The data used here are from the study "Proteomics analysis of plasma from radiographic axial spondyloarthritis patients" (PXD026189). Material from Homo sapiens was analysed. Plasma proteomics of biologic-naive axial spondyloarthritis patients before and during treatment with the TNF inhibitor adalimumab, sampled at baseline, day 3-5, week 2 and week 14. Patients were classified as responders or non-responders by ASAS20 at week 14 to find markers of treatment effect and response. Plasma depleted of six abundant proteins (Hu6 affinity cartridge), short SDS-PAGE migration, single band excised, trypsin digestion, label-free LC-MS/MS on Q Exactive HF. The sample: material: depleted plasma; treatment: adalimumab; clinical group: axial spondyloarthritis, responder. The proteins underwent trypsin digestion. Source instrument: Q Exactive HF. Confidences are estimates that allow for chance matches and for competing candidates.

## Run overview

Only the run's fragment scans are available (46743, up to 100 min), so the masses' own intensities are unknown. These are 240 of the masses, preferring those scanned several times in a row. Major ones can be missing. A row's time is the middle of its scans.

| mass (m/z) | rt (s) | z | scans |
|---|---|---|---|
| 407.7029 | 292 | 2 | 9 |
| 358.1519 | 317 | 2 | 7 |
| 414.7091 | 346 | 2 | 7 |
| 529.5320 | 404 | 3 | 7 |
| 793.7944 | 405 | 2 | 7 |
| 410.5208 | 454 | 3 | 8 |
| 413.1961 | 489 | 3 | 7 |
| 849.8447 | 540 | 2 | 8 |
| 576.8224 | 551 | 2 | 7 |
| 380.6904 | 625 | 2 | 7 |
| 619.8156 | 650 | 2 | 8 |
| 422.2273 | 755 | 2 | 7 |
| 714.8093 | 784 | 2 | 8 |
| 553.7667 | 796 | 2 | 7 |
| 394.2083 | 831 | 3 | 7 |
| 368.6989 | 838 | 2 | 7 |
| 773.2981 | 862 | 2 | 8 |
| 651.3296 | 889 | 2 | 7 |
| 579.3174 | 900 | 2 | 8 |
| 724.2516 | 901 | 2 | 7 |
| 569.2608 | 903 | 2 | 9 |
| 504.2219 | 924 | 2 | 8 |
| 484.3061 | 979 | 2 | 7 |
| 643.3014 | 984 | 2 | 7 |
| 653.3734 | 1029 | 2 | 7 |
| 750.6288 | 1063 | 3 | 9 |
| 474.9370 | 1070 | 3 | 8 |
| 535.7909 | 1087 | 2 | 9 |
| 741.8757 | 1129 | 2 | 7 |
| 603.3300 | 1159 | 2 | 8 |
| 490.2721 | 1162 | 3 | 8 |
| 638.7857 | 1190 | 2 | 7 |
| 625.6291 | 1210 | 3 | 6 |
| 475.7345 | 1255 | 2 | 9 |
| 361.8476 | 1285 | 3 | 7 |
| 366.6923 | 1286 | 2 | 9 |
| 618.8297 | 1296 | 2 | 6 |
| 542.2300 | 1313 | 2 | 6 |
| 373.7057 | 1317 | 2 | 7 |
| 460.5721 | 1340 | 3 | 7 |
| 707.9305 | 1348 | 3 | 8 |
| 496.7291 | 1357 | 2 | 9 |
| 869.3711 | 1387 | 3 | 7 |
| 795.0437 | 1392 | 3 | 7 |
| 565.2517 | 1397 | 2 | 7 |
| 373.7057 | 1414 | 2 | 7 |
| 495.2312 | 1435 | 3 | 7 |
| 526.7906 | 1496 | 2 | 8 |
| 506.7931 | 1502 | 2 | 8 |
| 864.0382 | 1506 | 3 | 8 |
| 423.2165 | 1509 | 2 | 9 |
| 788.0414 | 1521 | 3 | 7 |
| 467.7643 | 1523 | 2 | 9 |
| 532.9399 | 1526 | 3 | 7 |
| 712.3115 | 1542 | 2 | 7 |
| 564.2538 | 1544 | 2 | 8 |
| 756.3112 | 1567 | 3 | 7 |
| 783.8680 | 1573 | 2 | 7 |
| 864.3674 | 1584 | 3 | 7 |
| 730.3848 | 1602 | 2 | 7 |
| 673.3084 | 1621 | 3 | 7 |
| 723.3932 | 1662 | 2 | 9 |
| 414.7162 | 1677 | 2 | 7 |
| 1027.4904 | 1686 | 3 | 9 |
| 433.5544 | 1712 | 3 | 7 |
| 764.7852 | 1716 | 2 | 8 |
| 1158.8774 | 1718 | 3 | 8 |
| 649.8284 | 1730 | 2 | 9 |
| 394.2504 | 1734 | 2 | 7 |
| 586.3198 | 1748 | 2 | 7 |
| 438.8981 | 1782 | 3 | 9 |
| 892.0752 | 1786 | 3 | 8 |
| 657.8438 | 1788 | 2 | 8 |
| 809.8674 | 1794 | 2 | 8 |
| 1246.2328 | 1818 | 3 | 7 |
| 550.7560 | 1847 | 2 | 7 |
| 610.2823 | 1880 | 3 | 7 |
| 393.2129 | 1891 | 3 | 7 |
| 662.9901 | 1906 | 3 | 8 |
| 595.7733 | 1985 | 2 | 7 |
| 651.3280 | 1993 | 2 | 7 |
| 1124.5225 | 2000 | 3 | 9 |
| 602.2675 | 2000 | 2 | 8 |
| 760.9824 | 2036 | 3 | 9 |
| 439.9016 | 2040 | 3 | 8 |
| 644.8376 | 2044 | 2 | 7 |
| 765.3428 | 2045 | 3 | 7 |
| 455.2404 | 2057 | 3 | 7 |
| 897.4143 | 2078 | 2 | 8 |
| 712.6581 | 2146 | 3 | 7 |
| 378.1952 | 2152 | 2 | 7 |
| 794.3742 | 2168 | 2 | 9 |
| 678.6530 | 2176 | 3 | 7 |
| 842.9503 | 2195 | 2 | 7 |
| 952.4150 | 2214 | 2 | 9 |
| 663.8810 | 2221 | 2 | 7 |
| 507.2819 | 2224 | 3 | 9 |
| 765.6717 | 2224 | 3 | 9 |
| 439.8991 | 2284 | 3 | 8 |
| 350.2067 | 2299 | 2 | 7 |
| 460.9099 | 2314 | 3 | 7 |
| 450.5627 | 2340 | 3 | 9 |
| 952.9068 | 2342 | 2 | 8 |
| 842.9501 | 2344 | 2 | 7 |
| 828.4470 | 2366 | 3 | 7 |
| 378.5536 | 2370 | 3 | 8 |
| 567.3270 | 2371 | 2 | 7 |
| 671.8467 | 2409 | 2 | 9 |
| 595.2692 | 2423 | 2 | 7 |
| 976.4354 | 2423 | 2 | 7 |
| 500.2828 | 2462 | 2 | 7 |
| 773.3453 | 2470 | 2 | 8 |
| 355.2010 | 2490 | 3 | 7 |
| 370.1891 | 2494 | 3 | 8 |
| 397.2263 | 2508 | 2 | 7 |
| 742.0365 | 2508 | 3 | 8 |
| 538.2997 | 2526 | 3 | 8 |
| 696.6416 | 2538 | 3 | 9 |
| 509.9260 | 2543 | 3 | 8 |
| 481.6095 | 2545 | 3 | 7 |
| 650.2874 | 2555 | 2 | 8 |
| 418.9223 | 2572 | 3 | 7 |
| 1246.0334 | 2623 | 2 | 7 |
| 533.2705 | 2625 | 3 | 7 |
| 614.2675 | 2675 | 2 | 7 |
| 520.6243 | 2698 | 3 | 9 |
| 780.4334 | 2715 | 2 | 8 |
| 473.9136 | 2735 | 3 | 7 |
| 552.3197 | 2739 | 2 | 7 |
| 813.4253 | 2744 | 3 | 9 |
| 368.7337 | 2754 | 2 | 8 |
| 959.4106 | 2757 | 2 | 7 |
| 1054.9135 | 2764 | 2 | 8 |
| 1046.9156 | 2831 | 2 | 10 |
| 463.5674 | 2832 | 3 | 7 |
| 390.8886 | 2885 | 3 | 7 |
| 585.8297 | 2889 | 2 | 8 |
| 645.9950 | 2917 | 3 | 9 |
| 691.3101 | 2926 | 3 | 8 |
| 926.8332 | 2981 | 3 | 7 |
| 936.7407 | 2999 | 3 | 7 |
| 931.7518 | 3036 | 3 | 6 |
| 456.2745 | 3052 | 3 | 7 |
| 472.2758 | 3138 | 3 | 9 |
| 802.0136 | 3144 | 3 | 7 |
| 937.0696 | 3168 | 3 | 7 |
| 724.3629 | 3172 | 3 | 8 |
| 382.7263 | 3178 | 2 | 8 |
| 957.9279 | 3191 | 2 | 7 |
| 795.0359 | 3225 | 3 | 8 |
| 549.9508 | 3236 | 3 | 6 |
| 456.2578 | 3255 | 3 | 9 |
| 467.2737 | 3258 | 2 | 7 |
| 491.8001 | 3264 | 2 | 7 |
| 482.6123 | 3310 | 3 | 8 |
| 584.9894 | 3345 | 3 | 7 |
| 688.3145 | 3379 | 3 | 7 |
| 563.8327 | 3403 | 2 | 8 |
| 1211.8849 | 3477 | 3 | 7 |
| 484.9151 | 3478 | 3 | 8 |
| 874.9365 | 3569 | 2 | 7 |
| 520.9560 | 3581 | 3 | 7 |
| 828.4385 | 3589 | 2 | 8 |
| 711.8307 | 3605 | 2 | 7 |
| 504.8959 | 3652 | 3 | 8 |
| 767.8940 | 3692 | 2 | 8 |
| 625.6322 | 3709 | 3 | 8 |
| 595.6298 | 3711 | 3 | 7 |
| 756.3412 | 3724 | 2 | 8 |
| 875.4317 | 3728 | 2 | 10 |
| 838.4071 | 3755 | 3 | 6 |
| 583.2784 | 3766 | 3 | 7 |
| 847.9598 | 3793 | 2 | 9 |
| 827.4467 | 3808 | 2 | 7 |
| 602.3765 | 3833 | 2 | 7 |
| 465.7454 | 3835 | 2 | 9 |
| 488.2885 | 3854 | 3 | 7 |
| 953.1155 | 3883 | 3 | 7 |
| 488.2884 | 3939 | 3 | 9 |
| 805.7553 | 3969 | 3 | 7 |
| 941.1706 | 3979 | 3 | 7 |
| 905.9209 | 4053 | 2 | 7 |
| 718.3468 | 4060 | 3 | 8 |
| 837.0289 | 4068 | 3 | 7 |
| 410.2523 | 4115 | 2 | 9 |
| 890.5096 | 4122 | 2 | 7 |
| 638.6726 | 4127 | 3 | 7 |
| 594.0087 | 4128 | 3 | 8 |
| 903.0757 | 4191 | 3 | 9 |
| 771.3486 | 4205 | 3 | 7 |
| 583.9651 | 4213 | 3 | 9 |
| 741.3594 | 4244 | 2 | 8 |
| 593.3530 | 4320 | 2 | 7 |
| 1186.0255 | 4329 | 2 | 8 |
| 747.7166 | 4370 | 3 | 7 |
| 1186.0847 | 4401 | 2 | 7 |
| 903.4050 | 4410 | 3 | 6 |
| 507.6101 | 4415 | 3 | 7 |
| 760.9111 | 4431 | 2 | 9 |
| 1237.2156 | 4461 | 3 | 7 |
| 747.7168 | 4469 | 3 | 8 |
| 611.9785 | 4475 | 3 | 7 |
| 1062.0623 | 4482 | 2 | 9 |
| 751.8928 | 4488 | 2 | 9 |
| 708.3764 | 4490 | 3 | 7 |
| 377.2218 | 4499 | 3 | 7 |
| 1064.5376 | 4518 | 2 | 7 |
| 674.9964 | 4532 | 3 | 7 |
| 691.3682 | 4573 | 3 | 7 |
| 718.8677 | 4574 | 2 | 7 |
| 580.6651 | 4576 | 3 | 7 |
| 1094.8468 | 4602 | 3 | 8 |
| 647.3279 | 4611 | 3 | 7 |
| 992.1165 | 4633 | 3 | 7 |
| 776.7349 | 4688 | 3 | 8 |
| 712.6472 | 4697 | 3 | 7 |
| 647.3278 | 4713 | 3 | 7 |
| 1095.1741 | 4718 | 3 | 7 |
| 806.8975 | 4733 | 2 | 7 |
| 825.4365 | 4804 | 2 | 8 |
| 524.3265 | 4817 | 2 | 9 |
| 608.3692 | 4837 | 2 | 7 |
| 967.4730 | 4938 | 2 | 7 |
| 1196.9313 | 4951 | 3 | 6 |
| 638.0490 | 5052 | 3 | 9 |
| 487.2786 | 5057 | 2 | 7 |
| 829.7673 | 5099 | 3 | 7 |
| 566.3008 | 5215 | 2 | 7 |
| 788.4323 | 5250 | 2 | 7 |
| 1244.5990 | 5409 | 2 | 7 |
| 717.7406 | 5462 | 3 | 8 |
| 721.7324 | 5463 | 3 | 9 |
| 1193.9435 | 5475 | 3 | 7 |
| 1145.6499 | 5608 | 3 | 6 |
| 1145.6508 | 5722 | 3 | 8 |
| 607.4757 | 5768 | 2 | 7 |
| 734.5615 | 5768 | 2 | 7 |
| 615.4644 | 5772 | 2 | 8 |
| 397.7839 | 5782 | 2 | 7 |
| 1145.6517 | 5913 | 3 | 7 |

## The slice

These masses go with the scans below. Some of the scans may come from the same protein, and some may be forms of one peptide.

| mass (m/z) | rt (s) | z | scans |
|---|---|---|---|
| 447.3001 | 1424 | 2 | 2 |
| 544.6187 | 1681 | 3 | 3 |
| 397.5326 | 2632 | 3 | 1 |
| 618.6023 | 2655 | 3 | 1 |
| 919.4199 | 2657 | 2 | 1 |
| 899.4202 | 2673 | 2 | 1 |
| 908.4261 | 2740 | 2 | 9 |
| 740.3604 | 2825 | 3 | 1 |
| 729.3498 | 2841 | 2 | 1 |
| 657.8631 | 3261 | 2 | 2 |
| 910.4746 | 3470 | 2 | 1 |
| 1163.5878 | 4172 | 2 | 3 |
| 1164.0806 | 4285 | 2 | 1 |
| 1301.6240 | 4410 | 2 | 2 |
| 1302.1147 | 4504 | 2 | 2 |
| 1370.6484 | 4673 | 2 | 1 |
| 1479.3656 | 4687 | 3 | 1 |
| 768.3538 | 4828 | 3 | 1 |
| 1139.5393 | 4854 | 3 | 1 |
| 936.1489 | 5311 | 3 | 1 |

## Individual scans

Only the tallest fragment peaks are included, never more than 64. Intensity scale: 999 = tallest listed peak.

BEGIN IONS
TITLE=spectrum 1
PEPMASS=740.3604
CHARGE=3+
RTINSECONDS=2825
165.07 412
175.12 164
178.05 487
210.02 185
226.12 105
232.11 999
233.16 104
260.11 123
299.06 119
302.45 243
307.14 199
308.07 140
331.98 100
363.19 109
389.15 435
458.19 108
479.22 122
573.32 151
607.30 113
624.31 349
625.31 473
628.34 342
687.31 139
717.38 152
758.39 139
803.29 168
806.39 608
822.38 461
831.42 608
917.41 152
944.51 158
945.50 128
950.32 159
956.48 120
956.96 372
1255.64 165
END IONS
Assignment: C[+57.0215]VEISC[+57.0215]KSPDVINGSPISQ[+0.9840]K
Estimated probability: 85%
Protein: Complement factor H (CFH, P08603)
Fragment ions: a2 (232.11) | y8 (831.42) | b3 (389.15) | y12^2 (628.34) | y12 (1255.64) | y9 (944.51) | y7 (717.38) | y5 (573.32) | b2 (260.11) | y3 (363.19)

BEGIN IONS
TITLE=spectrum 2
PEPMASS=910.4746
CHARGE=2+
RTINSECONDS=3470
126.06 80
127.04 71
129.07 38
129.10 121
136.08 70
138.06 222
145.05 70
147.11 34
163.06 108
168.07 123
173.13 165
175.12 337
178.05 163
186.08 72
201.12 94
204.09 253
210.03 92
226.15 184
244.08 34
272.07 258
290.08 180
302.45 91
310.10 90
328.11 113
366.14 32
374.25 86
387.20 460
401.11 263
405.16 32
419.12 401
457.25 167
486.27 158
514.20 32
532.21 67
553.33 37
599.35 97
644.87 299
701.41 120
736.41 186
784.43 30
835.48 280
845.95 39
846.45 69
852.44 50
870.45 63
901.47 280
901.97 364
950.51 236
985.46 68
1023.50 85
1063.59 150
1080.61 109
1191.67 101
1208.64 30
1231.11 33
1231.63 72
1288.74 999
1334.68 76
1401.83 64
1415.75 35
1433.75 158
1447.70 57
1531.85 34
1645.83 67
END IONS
Assignment: EC[+57.0215]ELPKIDVHLVPDR
Estimated probability: 99%
Protein: Complement factor H (CFH, P08603)
Fragment ions: y11 (1288.74) | y3 (387.20) | b3 (419.12) | p-H2O^2 M+1 (901.97) | y1 (175.12) | y11^2 (644.87) | y7 (835.48) | p-H2O^2 (901.47) | b3-H2O (401.11) | b2-H2O (272.07) | y8 (950.51) | y6 (736.41) | internal PK (226.15) | b2 (290.08) | b12 (1433.75) | y4 (486.27) | y9 (1063.59) | y12^2 (701.41) | y5 (599.35) | b11 (1334.68) | y14^2 M+1 (846.45) | b8 (985.46) | b14 (1645.83) | b4 (532.21) | y12 (1401.83) | b7 (870.45) | y14^2 (845.95) | internal PKIDV (553.33) | b12-H2O (1415.75) | b4-H2O (514.20)

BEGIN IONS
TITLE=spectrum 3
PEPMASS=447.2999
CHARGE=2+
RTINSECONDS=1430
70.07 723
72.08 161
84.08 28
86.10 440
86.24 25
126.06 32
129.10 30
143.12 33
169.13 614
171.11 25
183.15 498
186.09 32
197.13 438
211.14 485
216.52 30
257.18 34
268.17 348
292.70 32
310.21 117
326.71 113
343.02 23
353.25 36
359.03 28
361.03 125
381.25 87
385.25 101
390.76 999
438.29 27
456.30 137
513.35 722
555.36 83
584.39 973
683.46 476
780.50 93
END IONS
Assignment: LPVAPLRK
Estimated probability: 99%
Protein: Complement C1s subcomponent (C1S, P09871)
Fragment ions: y7^2 (390.76) | y5 (584.39) | imm P (70.07) | y4 (513.35) | internal PV-CO (169.13) | a2 (183.15) | b2 (211.14) | y6 (683.46) | imm L/I (86.10) | internal PV (197.13) | internal PVA (268.17) | imm V (72.08) | b3 (310.21) | y7 (780.50) | b4 (381.25) | a4 (353.25) | y4^2 (257.18) | internal VA-CO (143.12) | y5^2 (292.70) | y1-H2O (129.10) | imm K-NH3 (84.08) | internal VA (171.11)

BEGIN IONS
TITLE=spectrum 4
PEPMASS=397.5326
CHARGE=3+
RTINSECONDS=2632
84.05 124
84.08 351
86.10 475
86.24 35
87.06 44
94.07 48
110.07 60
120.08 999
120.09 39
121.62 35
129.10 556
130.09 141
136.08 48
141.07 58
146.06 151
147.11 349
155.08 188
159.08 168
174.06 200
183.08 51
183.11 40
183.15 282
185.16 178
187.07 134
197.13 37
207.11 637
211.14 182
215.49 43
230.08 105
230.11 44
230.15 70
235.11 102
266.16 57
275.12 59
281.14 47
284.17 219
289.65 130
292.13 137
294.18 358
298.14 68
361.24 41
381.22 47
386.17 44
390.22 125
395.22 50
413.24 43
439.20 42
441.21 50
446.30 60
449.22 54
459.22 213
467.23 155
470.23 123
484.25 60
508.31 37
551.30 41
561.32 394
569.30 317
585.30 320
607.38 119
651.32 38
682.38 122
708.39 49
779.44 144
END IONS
Assignment: TKNDFTW[+3.9949]FK
Estimated probability: 90%
Protein: Complement factor H (CFH, P08603)
Fragment ions: imm F (120.08) | y1-H2O (129.10) | y2 (294.18) | imm K-NH3 (84.08) | y1 (147.11) | y4 (585.30) | b4 (459.22) | y3-NH3 (467.23) | y1-NH3 (130.09) | b2 (230.15) | y3 (484.25) | b4-H2O (441.21) | imm N (87.06) | b4^2 (230.11) | internal FTW[+3.9949] (439.20)

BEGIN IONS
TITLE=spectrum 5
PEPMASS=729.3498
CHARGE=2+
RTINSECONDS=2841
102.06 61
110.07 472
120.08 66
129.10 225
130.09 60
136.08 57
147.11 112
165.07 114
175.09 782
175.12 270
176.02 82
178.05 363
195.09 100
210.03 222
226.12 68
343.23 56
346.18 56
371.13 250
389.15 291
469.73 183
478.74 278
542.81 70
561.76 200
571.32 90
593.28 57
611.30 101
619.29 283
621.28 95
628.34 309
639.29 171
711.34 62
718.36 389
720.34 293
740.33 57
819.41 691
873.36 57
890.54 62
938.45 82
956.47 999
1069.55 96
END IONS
Assignment: EGW[+15.9949]IHTVC[+57.0215]INGR
Estimated probability: 70%
Protein: Complement factor H (CFH, P08603), if the peptide is right
Fragment ions: y8 (956.47) | y7 (819.41) | imm H (110.07) | y6 (718.36) | p-H2O^2 (720.34) | b3 (389.15) | y5 (619.29) | y8^2 (478.74) | y1 (175.12) | b3-H2O (371.13) | y8-H2O^2 (469.73) | b5 (639.29) | y9 (1069.55) | b5-H2O (621.28) | y8-H2O (938.45) | a1 (102.06) | b6 (740.33) | y3 (346.18)

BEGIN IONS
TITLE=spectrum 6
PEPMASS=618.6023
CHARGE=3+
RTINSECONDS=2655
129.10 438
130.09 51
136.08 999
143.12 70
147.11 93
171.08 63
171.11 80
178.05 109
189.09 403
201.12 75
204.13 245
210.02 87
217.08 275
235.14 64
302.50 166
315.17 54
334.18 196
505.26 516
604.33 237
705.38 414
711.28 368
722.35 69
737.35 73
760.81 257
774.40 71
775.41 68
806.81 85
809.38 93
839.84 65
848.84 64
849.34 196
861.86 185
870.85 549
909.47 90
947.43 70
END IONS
Assignment: LGYVTADGETSGSITC[+57.0215]GK plus a calcium ion in place of two protons (+37.947 Da), site not determined
Estimated probability: 40%
Protein: Complement factor H (CFH, P08603), if the peptide is right
Fragment ions: imm Y (136.08) | y17^2 (870.85) | y1-H2O (129.10) | internal TS (189.09) | y14^2 (711.28) | y15^2 (760.81) | y2 (204.13) | b3 (334.18) | y17-H2O^2 (861.86) | y8 (809.38) | y1 (147.11) | b2 (171.11) | internal VT (201.12) | a2 (143.12) | y7 (722.35) | internal TS-H2O (171.08) | y1-NH3 (130.09)

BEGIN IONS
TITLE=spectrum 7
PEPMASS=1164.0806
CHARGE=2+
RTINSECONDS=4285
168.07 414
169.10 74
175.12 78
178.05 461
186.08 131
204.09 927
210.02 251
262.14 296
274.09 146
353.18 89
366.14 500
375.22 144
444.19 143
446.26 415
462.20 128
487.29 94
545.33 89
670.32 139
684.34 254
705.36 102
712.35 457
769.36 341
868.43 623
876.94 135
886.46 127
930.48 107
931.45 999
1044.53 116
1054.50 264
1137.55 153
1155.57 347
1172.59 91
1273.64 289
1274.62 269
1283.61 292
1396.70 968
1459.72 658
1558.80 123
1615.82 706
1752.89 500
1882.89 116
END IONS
Assignment: SITC[+57.0215]IHGVWTQLPQ[+0.9840]C[+57.0215]VAIDK
Estimated probability: 98%
Protein: Complement factor H (CFH, P08603)
Fragment ions: y8 (931.45) | b12 (1396.70) | y14 (1615.82) | y12 (1459.72) | b8 (868.43) | y15 (1752.89) | b6 (712.35) | y4 (446.26) | b10 (1155.57) | b7 (769.36) | y2 (262.14) | b11 (1283.61) | y11 (1273.64) | b9 (1054.50) | b10-H2O (1137.55) | y3 (375.22) | b4-H2O (444.19) | internal PQ[+0.9840]C[+57.0215]VAI (670.32) | y15^2 (876.94) | b4 (462.20) | y13 (1558.80) | y9 (1044.53) | y6 (705.36) | y10 (1172.59) | y5 (545.33)

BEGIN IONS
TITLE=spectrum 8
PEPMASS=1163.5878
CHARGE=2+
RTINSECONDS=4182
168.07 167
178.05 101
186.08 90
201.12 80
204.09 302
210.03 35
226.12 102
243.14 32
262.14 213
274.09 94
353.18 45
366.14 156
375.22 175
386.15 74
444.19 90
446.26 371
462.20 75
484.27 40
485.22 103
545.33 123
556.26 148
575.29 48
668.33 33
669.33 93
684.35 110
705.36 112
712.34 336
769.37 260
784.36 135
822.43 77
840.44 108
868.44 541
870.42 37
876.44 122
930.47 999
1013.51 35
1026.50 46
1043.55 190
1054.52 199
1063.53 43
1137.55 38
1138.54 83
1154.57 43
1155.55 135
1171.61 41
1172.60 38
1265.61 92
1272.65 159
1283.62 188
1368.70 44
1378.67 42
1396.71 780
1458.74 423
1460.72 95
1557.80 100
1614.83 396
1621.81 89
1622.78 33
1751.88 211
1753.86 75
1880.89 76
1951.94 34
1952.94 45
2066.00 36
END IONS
Compared with scan 7, the neutral mass is about 0.99 Da lighter. Shared peaks include that scan's b10, b11, b12, y2, y3, y4, y5 and y6. Moved by the same mass: scan 7's y8 to 930.47, y9 to 1043.55, y10 to 1171.61, y11 to 1272.65, y12 to 1458.74.
Assignment: SITC[+57.0215]IHGVWTQLPQC[+57.0215]VAIDK
Estimated probability: 99%
Protein: Complement factor H (CFH, P08603)
Fragment ions: y8 (930.47) | b12 (1396.71) | b8 (868.44) | y12 (1458.74) | y14 (1614.83) | y4 (446.26) | b6 (712.34) | b7 (769.37) | y2 (262.14) | y15 (1751.88) | b9 (1054.52) | y9 (1043.55) | b11 (1283.62) | y3 (375.22) | y11 (1272.65) | internal PQC[+57.0215]VA (556.26) | b10 (1155.55) | y5 (545.33) | y15^2 (876.44) | y6 (705.36) | a6 (684.35) | a8 (840.44) | internal PQC[+57.0215]V (485.22) | internal PQ (226.12) | y13 (1557.80) | internal PQC[+57.0215]VAI (669.33) | b11-H2O (1265.61) | b4-H2O (444.19) | b14 (1621.81) | b2 (201.12) | b16 (1880.89) | b4 (462.20) | internal PQC[+57.0215] (386.15) | b5 (575.29) | b17 M+1 (1952.94) | a12 (1368.70) | p-H2O^2 (1154.57) | y18^2 (1063.53) | b12-H2O (1378.67) | y10 (1171.61) | b10-H2O (1137.55) | b17 (1951.94)

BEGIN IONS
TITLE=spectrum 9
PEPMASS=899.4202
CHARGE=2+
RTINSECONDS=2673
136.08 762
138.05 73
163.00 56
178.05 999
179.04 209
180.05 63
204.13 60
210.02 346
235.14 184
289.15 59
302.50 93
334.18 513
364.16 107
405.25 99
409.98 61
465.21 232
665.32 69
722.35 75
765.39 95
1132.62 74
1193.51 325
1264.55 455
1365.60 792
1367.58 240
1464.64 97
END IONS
Assignment: LGYVTAD[-18.0106]GETSGSITC[+57.0215]GK
Estimated probability: 30%
Could also be: LGYVTADGETS[-18.0106]GSITC[+57.0215]GK [25%]; LGYVTADGE[-18.0106]TSGSITC[+57.0215]GK [20%]; LGYVTADGET[-18.0106]SGSITC[+57.0215]GK [15%]
Positional isomers that this scan does not fully resolve.
Protein: Complement factor H (CFH, P08603)
Fragment ions for the first candidate: y14 (1365.60) | imm Y (136.08) | b3 (334.18) | y13 (1264.55) | y12 (1193.51) | y4 (465.21) | y3 (364.16) | y15 (1464.64) | y7 (722.35) | y6 (665.32) | y2 (204.13)

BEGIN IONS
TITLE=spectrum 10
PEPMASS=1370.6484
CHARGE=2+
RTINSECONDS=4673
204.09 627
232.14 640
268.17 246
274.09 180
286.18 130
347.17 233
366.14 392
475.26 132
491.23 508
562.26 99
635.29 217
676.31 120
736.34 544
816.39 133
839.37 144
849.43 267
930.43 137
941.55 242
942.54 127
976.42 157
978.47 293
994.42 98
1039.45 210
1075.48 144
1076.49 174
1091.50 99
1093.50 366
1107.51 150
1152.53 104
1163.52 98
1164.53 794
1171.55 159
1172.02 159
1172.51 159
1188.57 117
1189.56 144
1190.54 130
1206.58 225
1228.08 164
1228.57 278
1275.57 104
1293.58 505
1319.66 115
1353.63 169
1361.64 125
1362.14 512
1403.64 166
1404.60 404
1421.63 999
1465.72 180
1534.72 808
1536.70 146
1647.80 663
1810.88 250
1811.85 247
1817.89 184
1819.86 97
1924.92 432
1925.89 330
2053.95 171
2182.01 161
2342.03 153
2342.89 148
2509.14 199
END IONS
Assignment: VSVLC[+57.0215]QENYLIQEGEEITC[+57.0215]KDGR
Estimated probability: 99%
Protein: Complement factor H (CFH, P08603)
Fragment ions: y12 (1421.63) | y13 (1534.72) | y10 (1164.53) | y14 (1647.80) | y2 (232.14) | y6 (736.34) | p-NH3^2 (1362.14) | y11 (1293.58) | y16 (1924.92) | y12-NH3 (1404.60) | b9 (1093.50) | y8 (978.47) | y7 (849.43) | y15 (1810.88) | b3-H2O (268.17) | y3 (347.17) | b10 (1206.58) | y5 (635.29) | b21 (2509.14) | b9-H2O M+1 (1076.49) | y17 (2053.95) | y12-H2O (1403.64) | y18 (2182.01) | y19 (2342.03) | y9 (1107.51) | b10-NH3 (1189.56) | b9-H2O (1075.48) | b8 (930.43) | b7 (816.39) | y4 (475.26) | b3 (286.18) | p-H2O^2 (1361.64) | b10-H2O (1188.57) | b11 (1319.66) | y11-H2O (1275.57) | y18^2 (1091.50)

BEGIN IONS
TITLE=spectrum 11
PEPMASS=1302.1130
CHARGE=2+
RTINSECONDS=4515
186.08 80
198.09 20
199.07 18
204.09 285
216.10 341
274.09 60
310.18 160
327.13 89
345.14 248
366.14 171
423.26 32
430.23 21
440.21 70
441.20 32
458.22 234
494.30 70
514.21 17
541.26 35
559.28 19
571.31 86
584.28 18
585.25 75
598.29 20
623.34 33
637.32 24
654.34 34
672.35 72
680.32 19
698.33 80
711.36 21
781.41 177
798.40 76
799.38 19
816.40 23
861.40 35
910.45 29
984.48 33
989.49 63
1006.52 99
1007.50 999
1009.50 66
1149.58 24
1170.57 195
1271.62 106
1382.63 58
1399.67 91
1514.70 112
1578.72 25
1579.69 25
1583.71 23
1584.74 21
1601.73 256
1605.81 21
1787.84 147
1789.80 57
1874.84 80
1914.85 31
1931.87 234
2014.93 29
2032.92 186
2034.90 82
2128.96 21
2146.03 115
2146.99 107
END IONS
Assignment: NTEILTGSWSDQTYPEGTQ[+0.9840]AIYK
Estimated probability: 99%
Protein: Complement factor H (CFH, P08603)
Fragment ions: y9 (1007.50) | b2 (216.10) | y14 (1601.73) | b3 (345.14) | b4 (458.22) | y17 (1931.87) | y10 (1170.57) | y18 (2032.92) | y7 (781.41) | y2 (310.18) | y15 (1787.84) | y13 (1514.70) | y11 (1271.62) | y12 (1399.67) | b3-H2O (327.13) | b5 (571.31) | y16 (1874.84) | b8-H2O (798.40) | internal PEGTQ[+0.9840]A (585.25) | b6 (672.35) | y4 (494.30) | b4-H2O (440.21) | y9-H2O (989.49) | y12-NH3 (1382.63) | b6-H2O (654.34) | y5 (623.34) | b9-H2O (984.48) | y3 (423.26) | b4-NH3 (441.20) | y17-NH3 (1914.85) | y8 (910.45) | y18-H2O (2014.93) | b14-H2O (1578.72) | b14-NH3 (1579.69) | y14-H2O (1583.71) | b8 (816.40) | y19-NH3 (2128.96) | b7-H2O (711.36) | a4 (430.23) | b2-H2O (198.09) | b8-NH3 (799.38) | b2-NH3 (199.07)

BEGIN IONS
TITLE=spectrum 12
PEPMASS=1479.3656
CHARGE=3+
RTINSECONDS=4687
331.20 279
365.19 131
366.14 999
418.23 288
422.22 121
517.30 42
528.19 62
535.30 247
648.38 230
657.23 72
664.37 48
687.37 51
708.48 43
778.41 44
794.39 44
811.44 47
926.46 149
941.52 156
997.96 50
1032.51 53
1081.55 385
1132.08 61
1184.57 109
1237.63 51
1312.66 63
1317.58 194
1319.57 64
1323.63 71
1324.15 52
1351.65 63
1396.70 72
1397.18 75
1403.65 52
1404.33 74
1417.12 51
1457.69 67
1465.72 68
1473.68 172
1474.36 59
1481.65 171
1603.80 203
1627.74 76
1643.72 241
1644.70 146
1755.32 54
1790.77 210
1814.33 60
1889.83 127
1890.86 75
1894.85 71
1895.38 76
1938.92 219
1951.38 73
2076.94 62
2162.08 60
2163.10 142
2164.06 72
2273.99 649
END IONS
Assignment: INHGILYDEEKYKPFSQVPTGEVFYYSC[+57.0215]EYNFVSPSK with an M+1 precursor
Estimated probability: 80%
Could also be: INHGILYDEEKYKPFSQ[+0.9840]VPTGEVFYYSC[+57.0215]EYNFVSPSK [5%]
The 1 Da shift has two readings: isotope or deamidation.
Protein: Complement factor H-related protein 1 (CFHR1, Q03591) (or a close relative)
Fragment ions for the first candidate: y19 (2273.99) | b18^2 (1081.55) | y4 (418.23) | y3 (331.20) | b5 (535.30) | y13 (1643.72) | b6 (648.38) | y14 (1790.77) | b13 (1603.80) | y11 (1317.58) | b8 (926.46) | b3 (365.19) | y15 (1889.83) | b4 (422.22) | b10 (1184.57) | b32-NH3^2 (1951.38) | b24^2 (1396.70) | b12-H2O (1457.69) | b11 (1312.66) | b18 (2162.08) | y29^2 (1755.32) | y6 (664.37) | b7 (811.44) | y7 (778.41) | y5 (517.30)

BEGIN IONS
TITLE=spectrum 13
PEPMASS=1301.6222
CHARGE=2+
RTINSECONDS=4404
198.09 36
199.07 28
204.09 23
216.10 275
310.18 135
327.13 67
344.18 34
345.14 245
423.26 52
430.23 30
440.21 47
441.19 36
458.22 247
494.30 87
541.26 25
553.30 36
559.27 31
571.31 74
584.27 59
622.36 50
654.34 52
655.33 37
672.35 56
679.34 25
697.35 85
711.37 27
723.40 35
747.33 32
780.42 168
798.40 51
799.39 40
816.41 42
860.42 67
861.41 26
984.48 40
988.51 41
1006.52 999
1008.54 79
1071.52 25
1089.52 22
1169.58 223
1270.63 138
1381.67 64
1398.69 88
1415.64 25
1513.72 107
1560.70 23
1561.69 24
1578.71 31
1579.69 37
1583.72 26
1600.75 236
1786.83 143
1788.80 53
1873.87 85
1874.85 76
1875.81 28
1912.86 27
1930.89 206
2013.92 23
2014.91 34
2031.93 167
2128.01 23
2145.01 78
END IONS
Against scan 11, this peptide measures about 0.98 Da lighter. The peaks in common include that scan's b3, b4, b5, b6, b8, y2, y3 and y4. Shifted by that mass: scan 11's y5 to 622.36, y7 to 780.42, y9 to 1006.52, y10 to 1169.58, y11 to 1270.63.
Assignment: NTEILTGSWSDQTYPEGTQAIYK
Estimated probability: 99%
Protein: Complement factor H (CFH, P08603)
Fragment ions: y9 (1006.52) | b2 (216.10) | b4 (458.22) | b3 (345.14) | y14 (1600.75) | y10 (1169.58) | y17 (1930.89) | y7 (780.42) | y18 (2031.93) | y15 (1786.83) | y11 (1270.63) | y2 (310.18) | y13 (1513.72) | y12 (1398.69) | y4 (494.30) | y16 (1873.87) | y19 (2145.01) | b5 (571.31) | b3-H2O (327.13) | y12-NH3 (1381.67) | internal PEGTQA (584.27) | b6 (672.35) | y3 (423.26) | b6-H2O (654.34) | b8-H2O (798.40) | y5 (622.36) | b4-H2O (440.21) | b8 (816.41) | y9-H2O (988.51) | b9-H2O (984.48) | b8-NH3 (799.39) | b6-NH3 (655.33) | b14-NH3 (1579.69) | b5-H2O (553.30) | b2-H2O (198.09) | b4-NH3 (441.19) | y6 (723.40) | y18-NH3 (2014.91) | internal TEI (344.18) | b14-H2O (1578.71) | a4 (430.23) | b2-NH3 (199.07) | y17-H2O (1912.86) | b7-H2O (711.37) | y14-NH3 (1583.72) | b13-H2O (1415.64) | b10-H2O (1071.52) | y18-H2O (2013.92) | b10 (1089.52)

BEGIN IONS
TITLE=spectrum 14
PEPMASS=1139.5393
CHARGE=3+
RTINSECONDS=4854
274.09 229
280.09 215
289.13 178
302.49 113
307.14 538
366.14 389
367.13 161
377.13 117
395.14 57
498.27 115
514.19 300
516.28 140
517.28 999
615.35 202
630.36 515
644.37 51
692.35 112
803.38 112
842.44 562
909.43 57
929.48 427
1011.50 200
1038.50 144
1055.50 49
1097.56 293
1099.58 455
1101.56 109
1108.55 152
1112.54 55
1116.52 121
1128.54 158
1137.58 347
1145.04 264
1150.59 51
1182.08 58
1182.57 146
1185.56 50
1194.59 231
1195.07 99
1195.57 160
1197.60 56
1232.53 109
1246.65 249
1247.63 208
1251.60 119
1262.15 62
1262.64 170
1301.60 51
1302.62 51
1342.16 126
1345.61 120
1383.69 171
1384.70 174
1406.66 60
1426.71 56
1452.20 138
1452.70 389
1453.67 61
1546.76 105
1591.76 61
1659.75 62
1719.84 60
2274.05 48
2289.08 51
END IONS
Assignment: FSC[+47.9847]KPGFTIVGPNSVQC[+57.0215]YHFGLSPDLPIC[+57.0215]K
Estimated probability: 35%
Protein: Complement factor H (CFH, P08603), if the peptide is right
Fragment ions: y4 (517.28) | y7 (842.44) | y2 (307.14) | y5 (630.36) | y10 (1099.58) | y8 (929.48) | y26^2 M+1 (1452.70) | b4 (514.19) | y20^2 (1145.04) | y11 (1246.65) | y21^2 (1194.59) | internal C[+47.9847]K (280.09) | internal PGFTIV (615.35) | y2-H2O (289.13) | y12 M+1 (1384.70) | y12 (1383.69) | b10 (1128.54) | internal PGFTI (516.28) | y26^2 (1452.20) | y19^2 (1116.52) | y12^2 (692.35) | y13 (1546.76) | y28^2 (1591.76) | y15-NH3^2 (909.43) | y20 (2289.08) | b11 (1185.56)

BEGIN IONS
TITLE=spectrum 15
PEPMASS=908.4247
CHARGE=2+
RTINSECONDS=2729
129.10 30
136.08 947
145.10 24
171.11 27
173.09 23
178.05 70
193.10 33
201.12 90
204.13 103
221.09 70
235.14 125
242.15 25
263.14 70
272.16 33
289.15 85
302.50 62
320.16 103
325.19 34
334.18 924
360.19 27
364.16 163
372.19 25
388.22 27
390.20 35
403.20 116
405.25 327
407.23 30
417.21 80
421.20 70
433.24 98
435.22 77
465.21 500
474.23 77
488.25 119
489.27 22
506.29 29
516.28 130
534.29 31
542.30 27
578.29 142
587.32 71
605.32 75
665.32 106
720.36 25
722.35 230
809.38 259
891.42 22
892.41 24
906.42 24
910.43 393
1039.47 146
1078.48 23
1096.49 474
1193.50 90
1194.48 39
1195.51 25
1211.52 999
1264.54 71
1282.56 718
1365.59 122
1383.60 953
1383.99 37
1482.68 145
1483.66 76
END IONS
Assignment: LGYVTADGETSGSITC[+57.0215]GK
Estimated probability: 99%
Protein: Complement factor H (CFH, P08603)
Fragment ions: y12 (1211.52) | y14 (1383.60) | imm Y (136.08) | b3 (334.18) | y13 (1282.56) | y4 (465.21) | y11 (1096.49) | y9 (910.43) | a4 (405.25) | y8 (809.38) | y7 (722.35) | y3 (364.16) | y10 (1039.47) | y15 (1482.68) | y5 (578.29) | b5-H2O (516.28) | internal YV-CO (235.14) | y14-H2O (1365.59) | y6 (665.32) | y2 (204.13) | internal GYV (320.16) | b4 (433.24) | y12-H2O (1193.50) | internal VT (201.12) | internal YVTA (435.22) | b6 (605.32) | b6-H2O (587.32) | y13-H2O (1264.54) | internal YV (263.14) | internal GYVT (421.20) | internal GY (221.09) | internal VTA (272.16) | internal GY-CO (193.10) | b5 (534.29) | y1-H2O (129.10) | b2 (171.11) | b7 (720.36) | internal TA-CO (145.10) | b9 (906.42) | y9-H2O (892.41) | y11-H2O (1078.48) | internal TA (173.09)

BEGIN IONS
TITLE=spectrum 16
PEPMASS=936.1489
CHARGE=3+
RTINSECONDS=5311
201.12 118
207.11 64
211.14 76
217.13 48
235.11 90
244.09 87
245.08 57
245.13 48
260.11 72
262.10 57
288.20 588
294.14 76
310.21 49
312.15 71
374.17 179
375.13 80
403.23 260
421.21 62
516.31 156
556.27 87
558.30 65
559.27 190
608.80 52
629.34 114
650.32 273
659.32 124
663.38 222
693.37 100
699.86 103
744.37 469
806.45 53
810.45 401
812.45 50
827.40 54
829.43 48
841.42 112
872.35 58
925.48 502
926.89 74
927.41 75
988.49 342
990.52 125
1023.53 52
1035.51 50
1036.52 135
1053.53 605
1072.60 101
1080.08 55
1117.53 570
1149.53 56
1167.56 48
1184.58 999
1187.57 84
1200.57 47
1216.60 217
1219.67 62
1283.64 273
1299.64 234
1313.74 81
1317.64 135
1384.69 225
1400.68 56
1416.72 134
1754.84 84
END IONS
Assignment: GRAGEGLGRNWYVTPEITITDNDLR with an M+3 precursor
Estimated probability: 50%
Protein: Apical junction component 1 homolog (AJM1, C9J069), if the peptide is right
Fragment ions: y17^2 (1053.53) | y2 (288.20) | b12-H2O^2 (650.32) | y3 (403.23) | b12-H2O (1299.64) | b12 (1317.64) | b13 (1416.72) | b12^2 (659.32) | b13-H2O^2 (699.86) | internal GEG (244.09)

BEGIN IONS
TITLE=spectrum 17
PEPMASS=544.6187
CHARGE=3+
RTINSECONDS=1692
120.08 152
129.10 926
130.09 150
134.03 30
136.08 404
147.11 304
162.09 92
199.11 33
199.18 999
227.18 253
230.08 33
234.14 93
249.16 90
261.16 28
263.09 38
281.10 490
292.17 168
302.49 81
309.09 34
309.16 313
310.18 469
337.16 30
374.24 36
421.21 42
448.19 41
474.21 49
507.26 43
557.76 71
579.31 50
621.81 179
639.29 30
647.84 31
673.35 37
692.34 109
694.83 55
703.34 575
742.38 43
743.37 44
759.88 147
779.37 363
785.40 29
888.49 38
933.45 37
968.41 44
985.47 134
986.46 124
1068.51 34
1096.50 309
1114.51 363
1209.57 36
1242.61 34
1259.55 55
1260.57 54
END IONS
Assignment: IIYKENERFQ[+0.9840]YK
Estimated probability: 95%
Protein: Complement factor H (CFH, P08603)
Fragment ions: a2 (199.18) | y1-H2O (129.10) | y10^2 (703.34) | y2 (310.18) | imm Y (136.08) | y8 (1114.51) | y8-H2O (1096.50) | y1 (147.11) | b2 (227.18) | y9^2 (621.81) | y2-H2O (292.17) | imm F (120.08) | y1-NH3 (130.09) | y11^2 (759.88) | y7 (985.47) | y8^2 (557.76) | y10-NH3^2 (694.83) | b11^2 (743.37) | y5 (742.38) | y3-H2O (421.21) | y9 (1242.61)

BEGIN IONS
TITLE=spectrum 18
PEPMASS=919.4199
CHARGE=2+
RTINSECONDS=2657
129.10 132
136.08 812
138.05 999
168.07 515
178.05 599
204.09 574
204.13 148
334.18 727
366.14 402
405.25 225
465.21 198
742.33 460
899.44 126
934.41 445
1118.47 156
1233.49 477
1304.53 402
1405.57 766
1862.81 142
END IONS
Assignment: LGYVTADGETSGSITC[+57.0215]GK with a sodium ion in place of a proton (+21.982 Da); the site is not settled
Estimated probability: 40%
Protein: Complement factor H (CFH, P08603), if the peptide is right
Fragment ions: imm Y (136.08) | y14 (1405.57) | b3 (334.18) | y12 (1233.49) | y13 (1304.53) | y4 (465.21) | y11 (1118.47) | y2 (204.13) | y1-H2O (129.10)

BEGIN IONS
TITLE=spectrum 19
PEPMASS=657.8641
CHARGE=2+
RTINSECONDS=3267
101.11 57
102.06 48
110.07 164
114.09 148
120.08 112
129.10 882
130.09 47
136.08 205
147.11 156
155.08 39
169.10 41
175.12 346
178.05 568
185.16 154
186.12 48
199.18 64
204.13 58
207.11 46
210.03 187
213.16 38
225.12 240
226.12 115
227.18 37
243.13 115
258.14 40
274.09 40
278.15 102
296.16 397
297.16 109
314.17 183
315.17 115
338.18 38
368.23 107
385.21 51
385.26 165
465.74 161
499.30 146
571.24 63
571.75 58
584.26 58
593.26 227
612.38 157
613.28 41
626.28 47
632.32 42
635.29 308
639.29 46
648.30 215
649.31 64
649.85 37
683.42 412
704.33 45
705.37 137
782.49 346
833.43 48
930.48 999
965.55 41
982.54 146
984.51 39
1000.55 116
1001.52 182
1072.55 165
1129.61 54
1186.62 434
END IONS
Assignment: KGEW[+31.9898]VALNPLR
Estimated probability: 90%
Protein: Complement factor H (CFH, P08603)
Fragment ions: b8 (930.48) | y10 (1186.62) | y6 (683.42) | y7 (782.49) | y1 (175.12) | y3 (385.26) | b8^2 (465.74) | y5 (612.38) | y4 (499.30) | y8 (1000.55) | b3 (315.17) | b3-H2O (297.16) | y3-NH3 (368.23) | a1 (101.11) | y9 (1129.61) | imm E (102.06) | b2 (186.12) | b5 (632.32) | b2-NH3 (169.10)

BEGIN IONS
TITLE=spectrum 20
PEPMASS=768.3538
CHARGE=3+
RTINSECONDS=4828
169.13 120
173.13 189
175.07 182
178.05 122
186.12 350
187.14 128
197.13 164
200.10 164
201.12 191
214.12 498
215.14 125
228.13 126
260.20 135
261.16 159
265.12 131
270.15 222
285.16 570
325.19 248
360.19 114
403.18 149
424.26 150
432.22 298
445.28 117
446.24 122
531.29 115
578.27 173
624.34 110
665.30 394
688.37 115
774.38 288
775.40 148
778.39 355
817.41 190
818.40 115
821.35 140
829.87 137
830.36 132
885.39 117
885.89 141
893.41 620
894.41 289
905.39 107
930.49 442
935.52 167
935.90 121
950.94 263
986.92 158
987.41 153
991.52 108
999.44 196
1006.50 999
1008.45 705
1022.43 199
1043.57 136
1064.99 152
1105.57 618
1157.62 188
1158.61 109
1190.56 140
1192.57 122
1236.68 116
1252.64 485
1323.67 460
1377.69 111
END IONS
Assignment: SSIDIENGFISESQYTYALK, carrying a potassium ion in place of a proton (+37.956 Da) at an undetermined site
Estimated probability: 25%
Protein: Complement factor H (CFH, P08603), if the peptide is right
Fragment ions: y17^2 (1008.45) | y15^2 (894.41) | y16^2 (950.94) | b3-H2O (270.15) | y17-H2O^2 (999.44) | b2 (175.07) | y18^2 (1064.99) | b4 (403.18) | y15-NH3^2 (885.89) | y14-NH3^2 (821.35) | y14^2 (829.87) | y2 (260.20) | y15-H2O^2 (885.39)

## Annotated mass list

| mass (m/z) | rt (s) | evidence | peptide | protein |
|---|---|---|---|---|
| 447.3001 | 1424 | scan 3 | LPVAPLRK | C1S |
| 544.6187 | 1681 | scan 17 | IIYKENERFQ[+0.9840]YK | CFH |
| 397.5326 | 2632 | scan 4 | TKNDFTW[+3.9949]FK | CFH |
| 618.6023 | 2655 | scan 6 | LGYVTADGETSGSITC[+57.0215]GK plus a calcium ion in place of two protons (+37.947 Da), site not determined (only a guess) | CFH, if the peptide is right |
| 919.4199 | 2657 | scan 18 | LGYVTADGETSGSITC[+57.0215]GK with a sodium ion in place of a proton (+21.982 Da) (unlocalised) (only a guess) | CFH, if the peptide is right |
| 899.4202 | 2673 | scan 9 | LGYVTAD[-18.0106]GETSGSITC[+57.0215]GK (site uncertain) | CFH |
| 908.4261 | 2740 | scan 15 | LGYVTADGETSGSITC[+57.0215]GK | CFH |
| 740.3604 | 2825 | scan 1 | C[+57.0215]VEISC[+57.0215]KSPDVINGSPISQ[+0.9840]K | CFH |
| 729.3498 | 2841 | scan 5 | EGW[+15.9949]IHTVC[+57.0215]INGR (uncertain) | CFH, if the peptide is right |
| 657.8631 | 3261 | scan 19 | KGEW[+31.9898]VALNPLR | CFH |
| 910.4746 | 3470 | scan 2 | EC[+57.0215]ELPKIDVHLVPDR | CFH |
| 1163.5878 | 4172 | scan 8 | SITC[+57.0215]IHGVWTQLPQC[+57.0215]VAIDK | CFH |
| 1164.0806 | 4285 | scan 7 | SITC[+57.0215]IHGVWTQLPQ[+0.9840]C[+57.0215]VAIDK | CFH |
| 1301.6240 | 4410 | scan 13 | NTEILTGSWSDQTYPEGTQAIYK | CFH |
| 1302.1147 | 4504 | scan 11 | NTEILTGSWSDQTYPEGTQ[+0.9840]AIYK | CFH |
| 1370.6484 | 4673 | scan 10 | VSVLC[+57.0215]QENYLIQEGEEITC[+57.0215]KDGR | CFH |
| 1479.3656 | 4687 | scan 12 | INHGILYDEEKYKPFSQVPTGEVFYYSC[+57.0215]EYNFVSPSK with an M+1 precursor (uncertain) | CFHR1 (or a close relative) |
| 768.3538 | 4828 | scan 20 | SSIDIENGFISESQYTYALK + a potassium ion in place of a proton (+37.956 Da) (site open) (only a guess) | CFH, if the peptide is right |
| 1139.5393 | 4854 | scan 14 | FSC[+47.9847]KPGFTIVGPNSVQC[+57.0215]YHFGLSPDLPIC[+57.0215]K (only a guess) | CFH, if the peptide is right |
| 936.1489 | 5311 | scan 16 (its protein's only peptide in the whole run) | GRAGEGLGRNWYVTPEITITDNDLR with an M+3 precursor (uncertain) | AJM1, if the peptide is right (rests on one peptide) |

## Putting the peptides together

- Scans 1, 2, 4, 7, 8, 9, 10, 11, 13, 15, 17 and 19: 9 peptides of Complement factor H (CFH, P08603). These scans cover residues 29-51, 68-78, 205-236, 479-496, 519-527, 568-582, 730-749 and 835-857 of its 1231 residues. Scans 5, 6, 14, 18 and 20 may belong here too.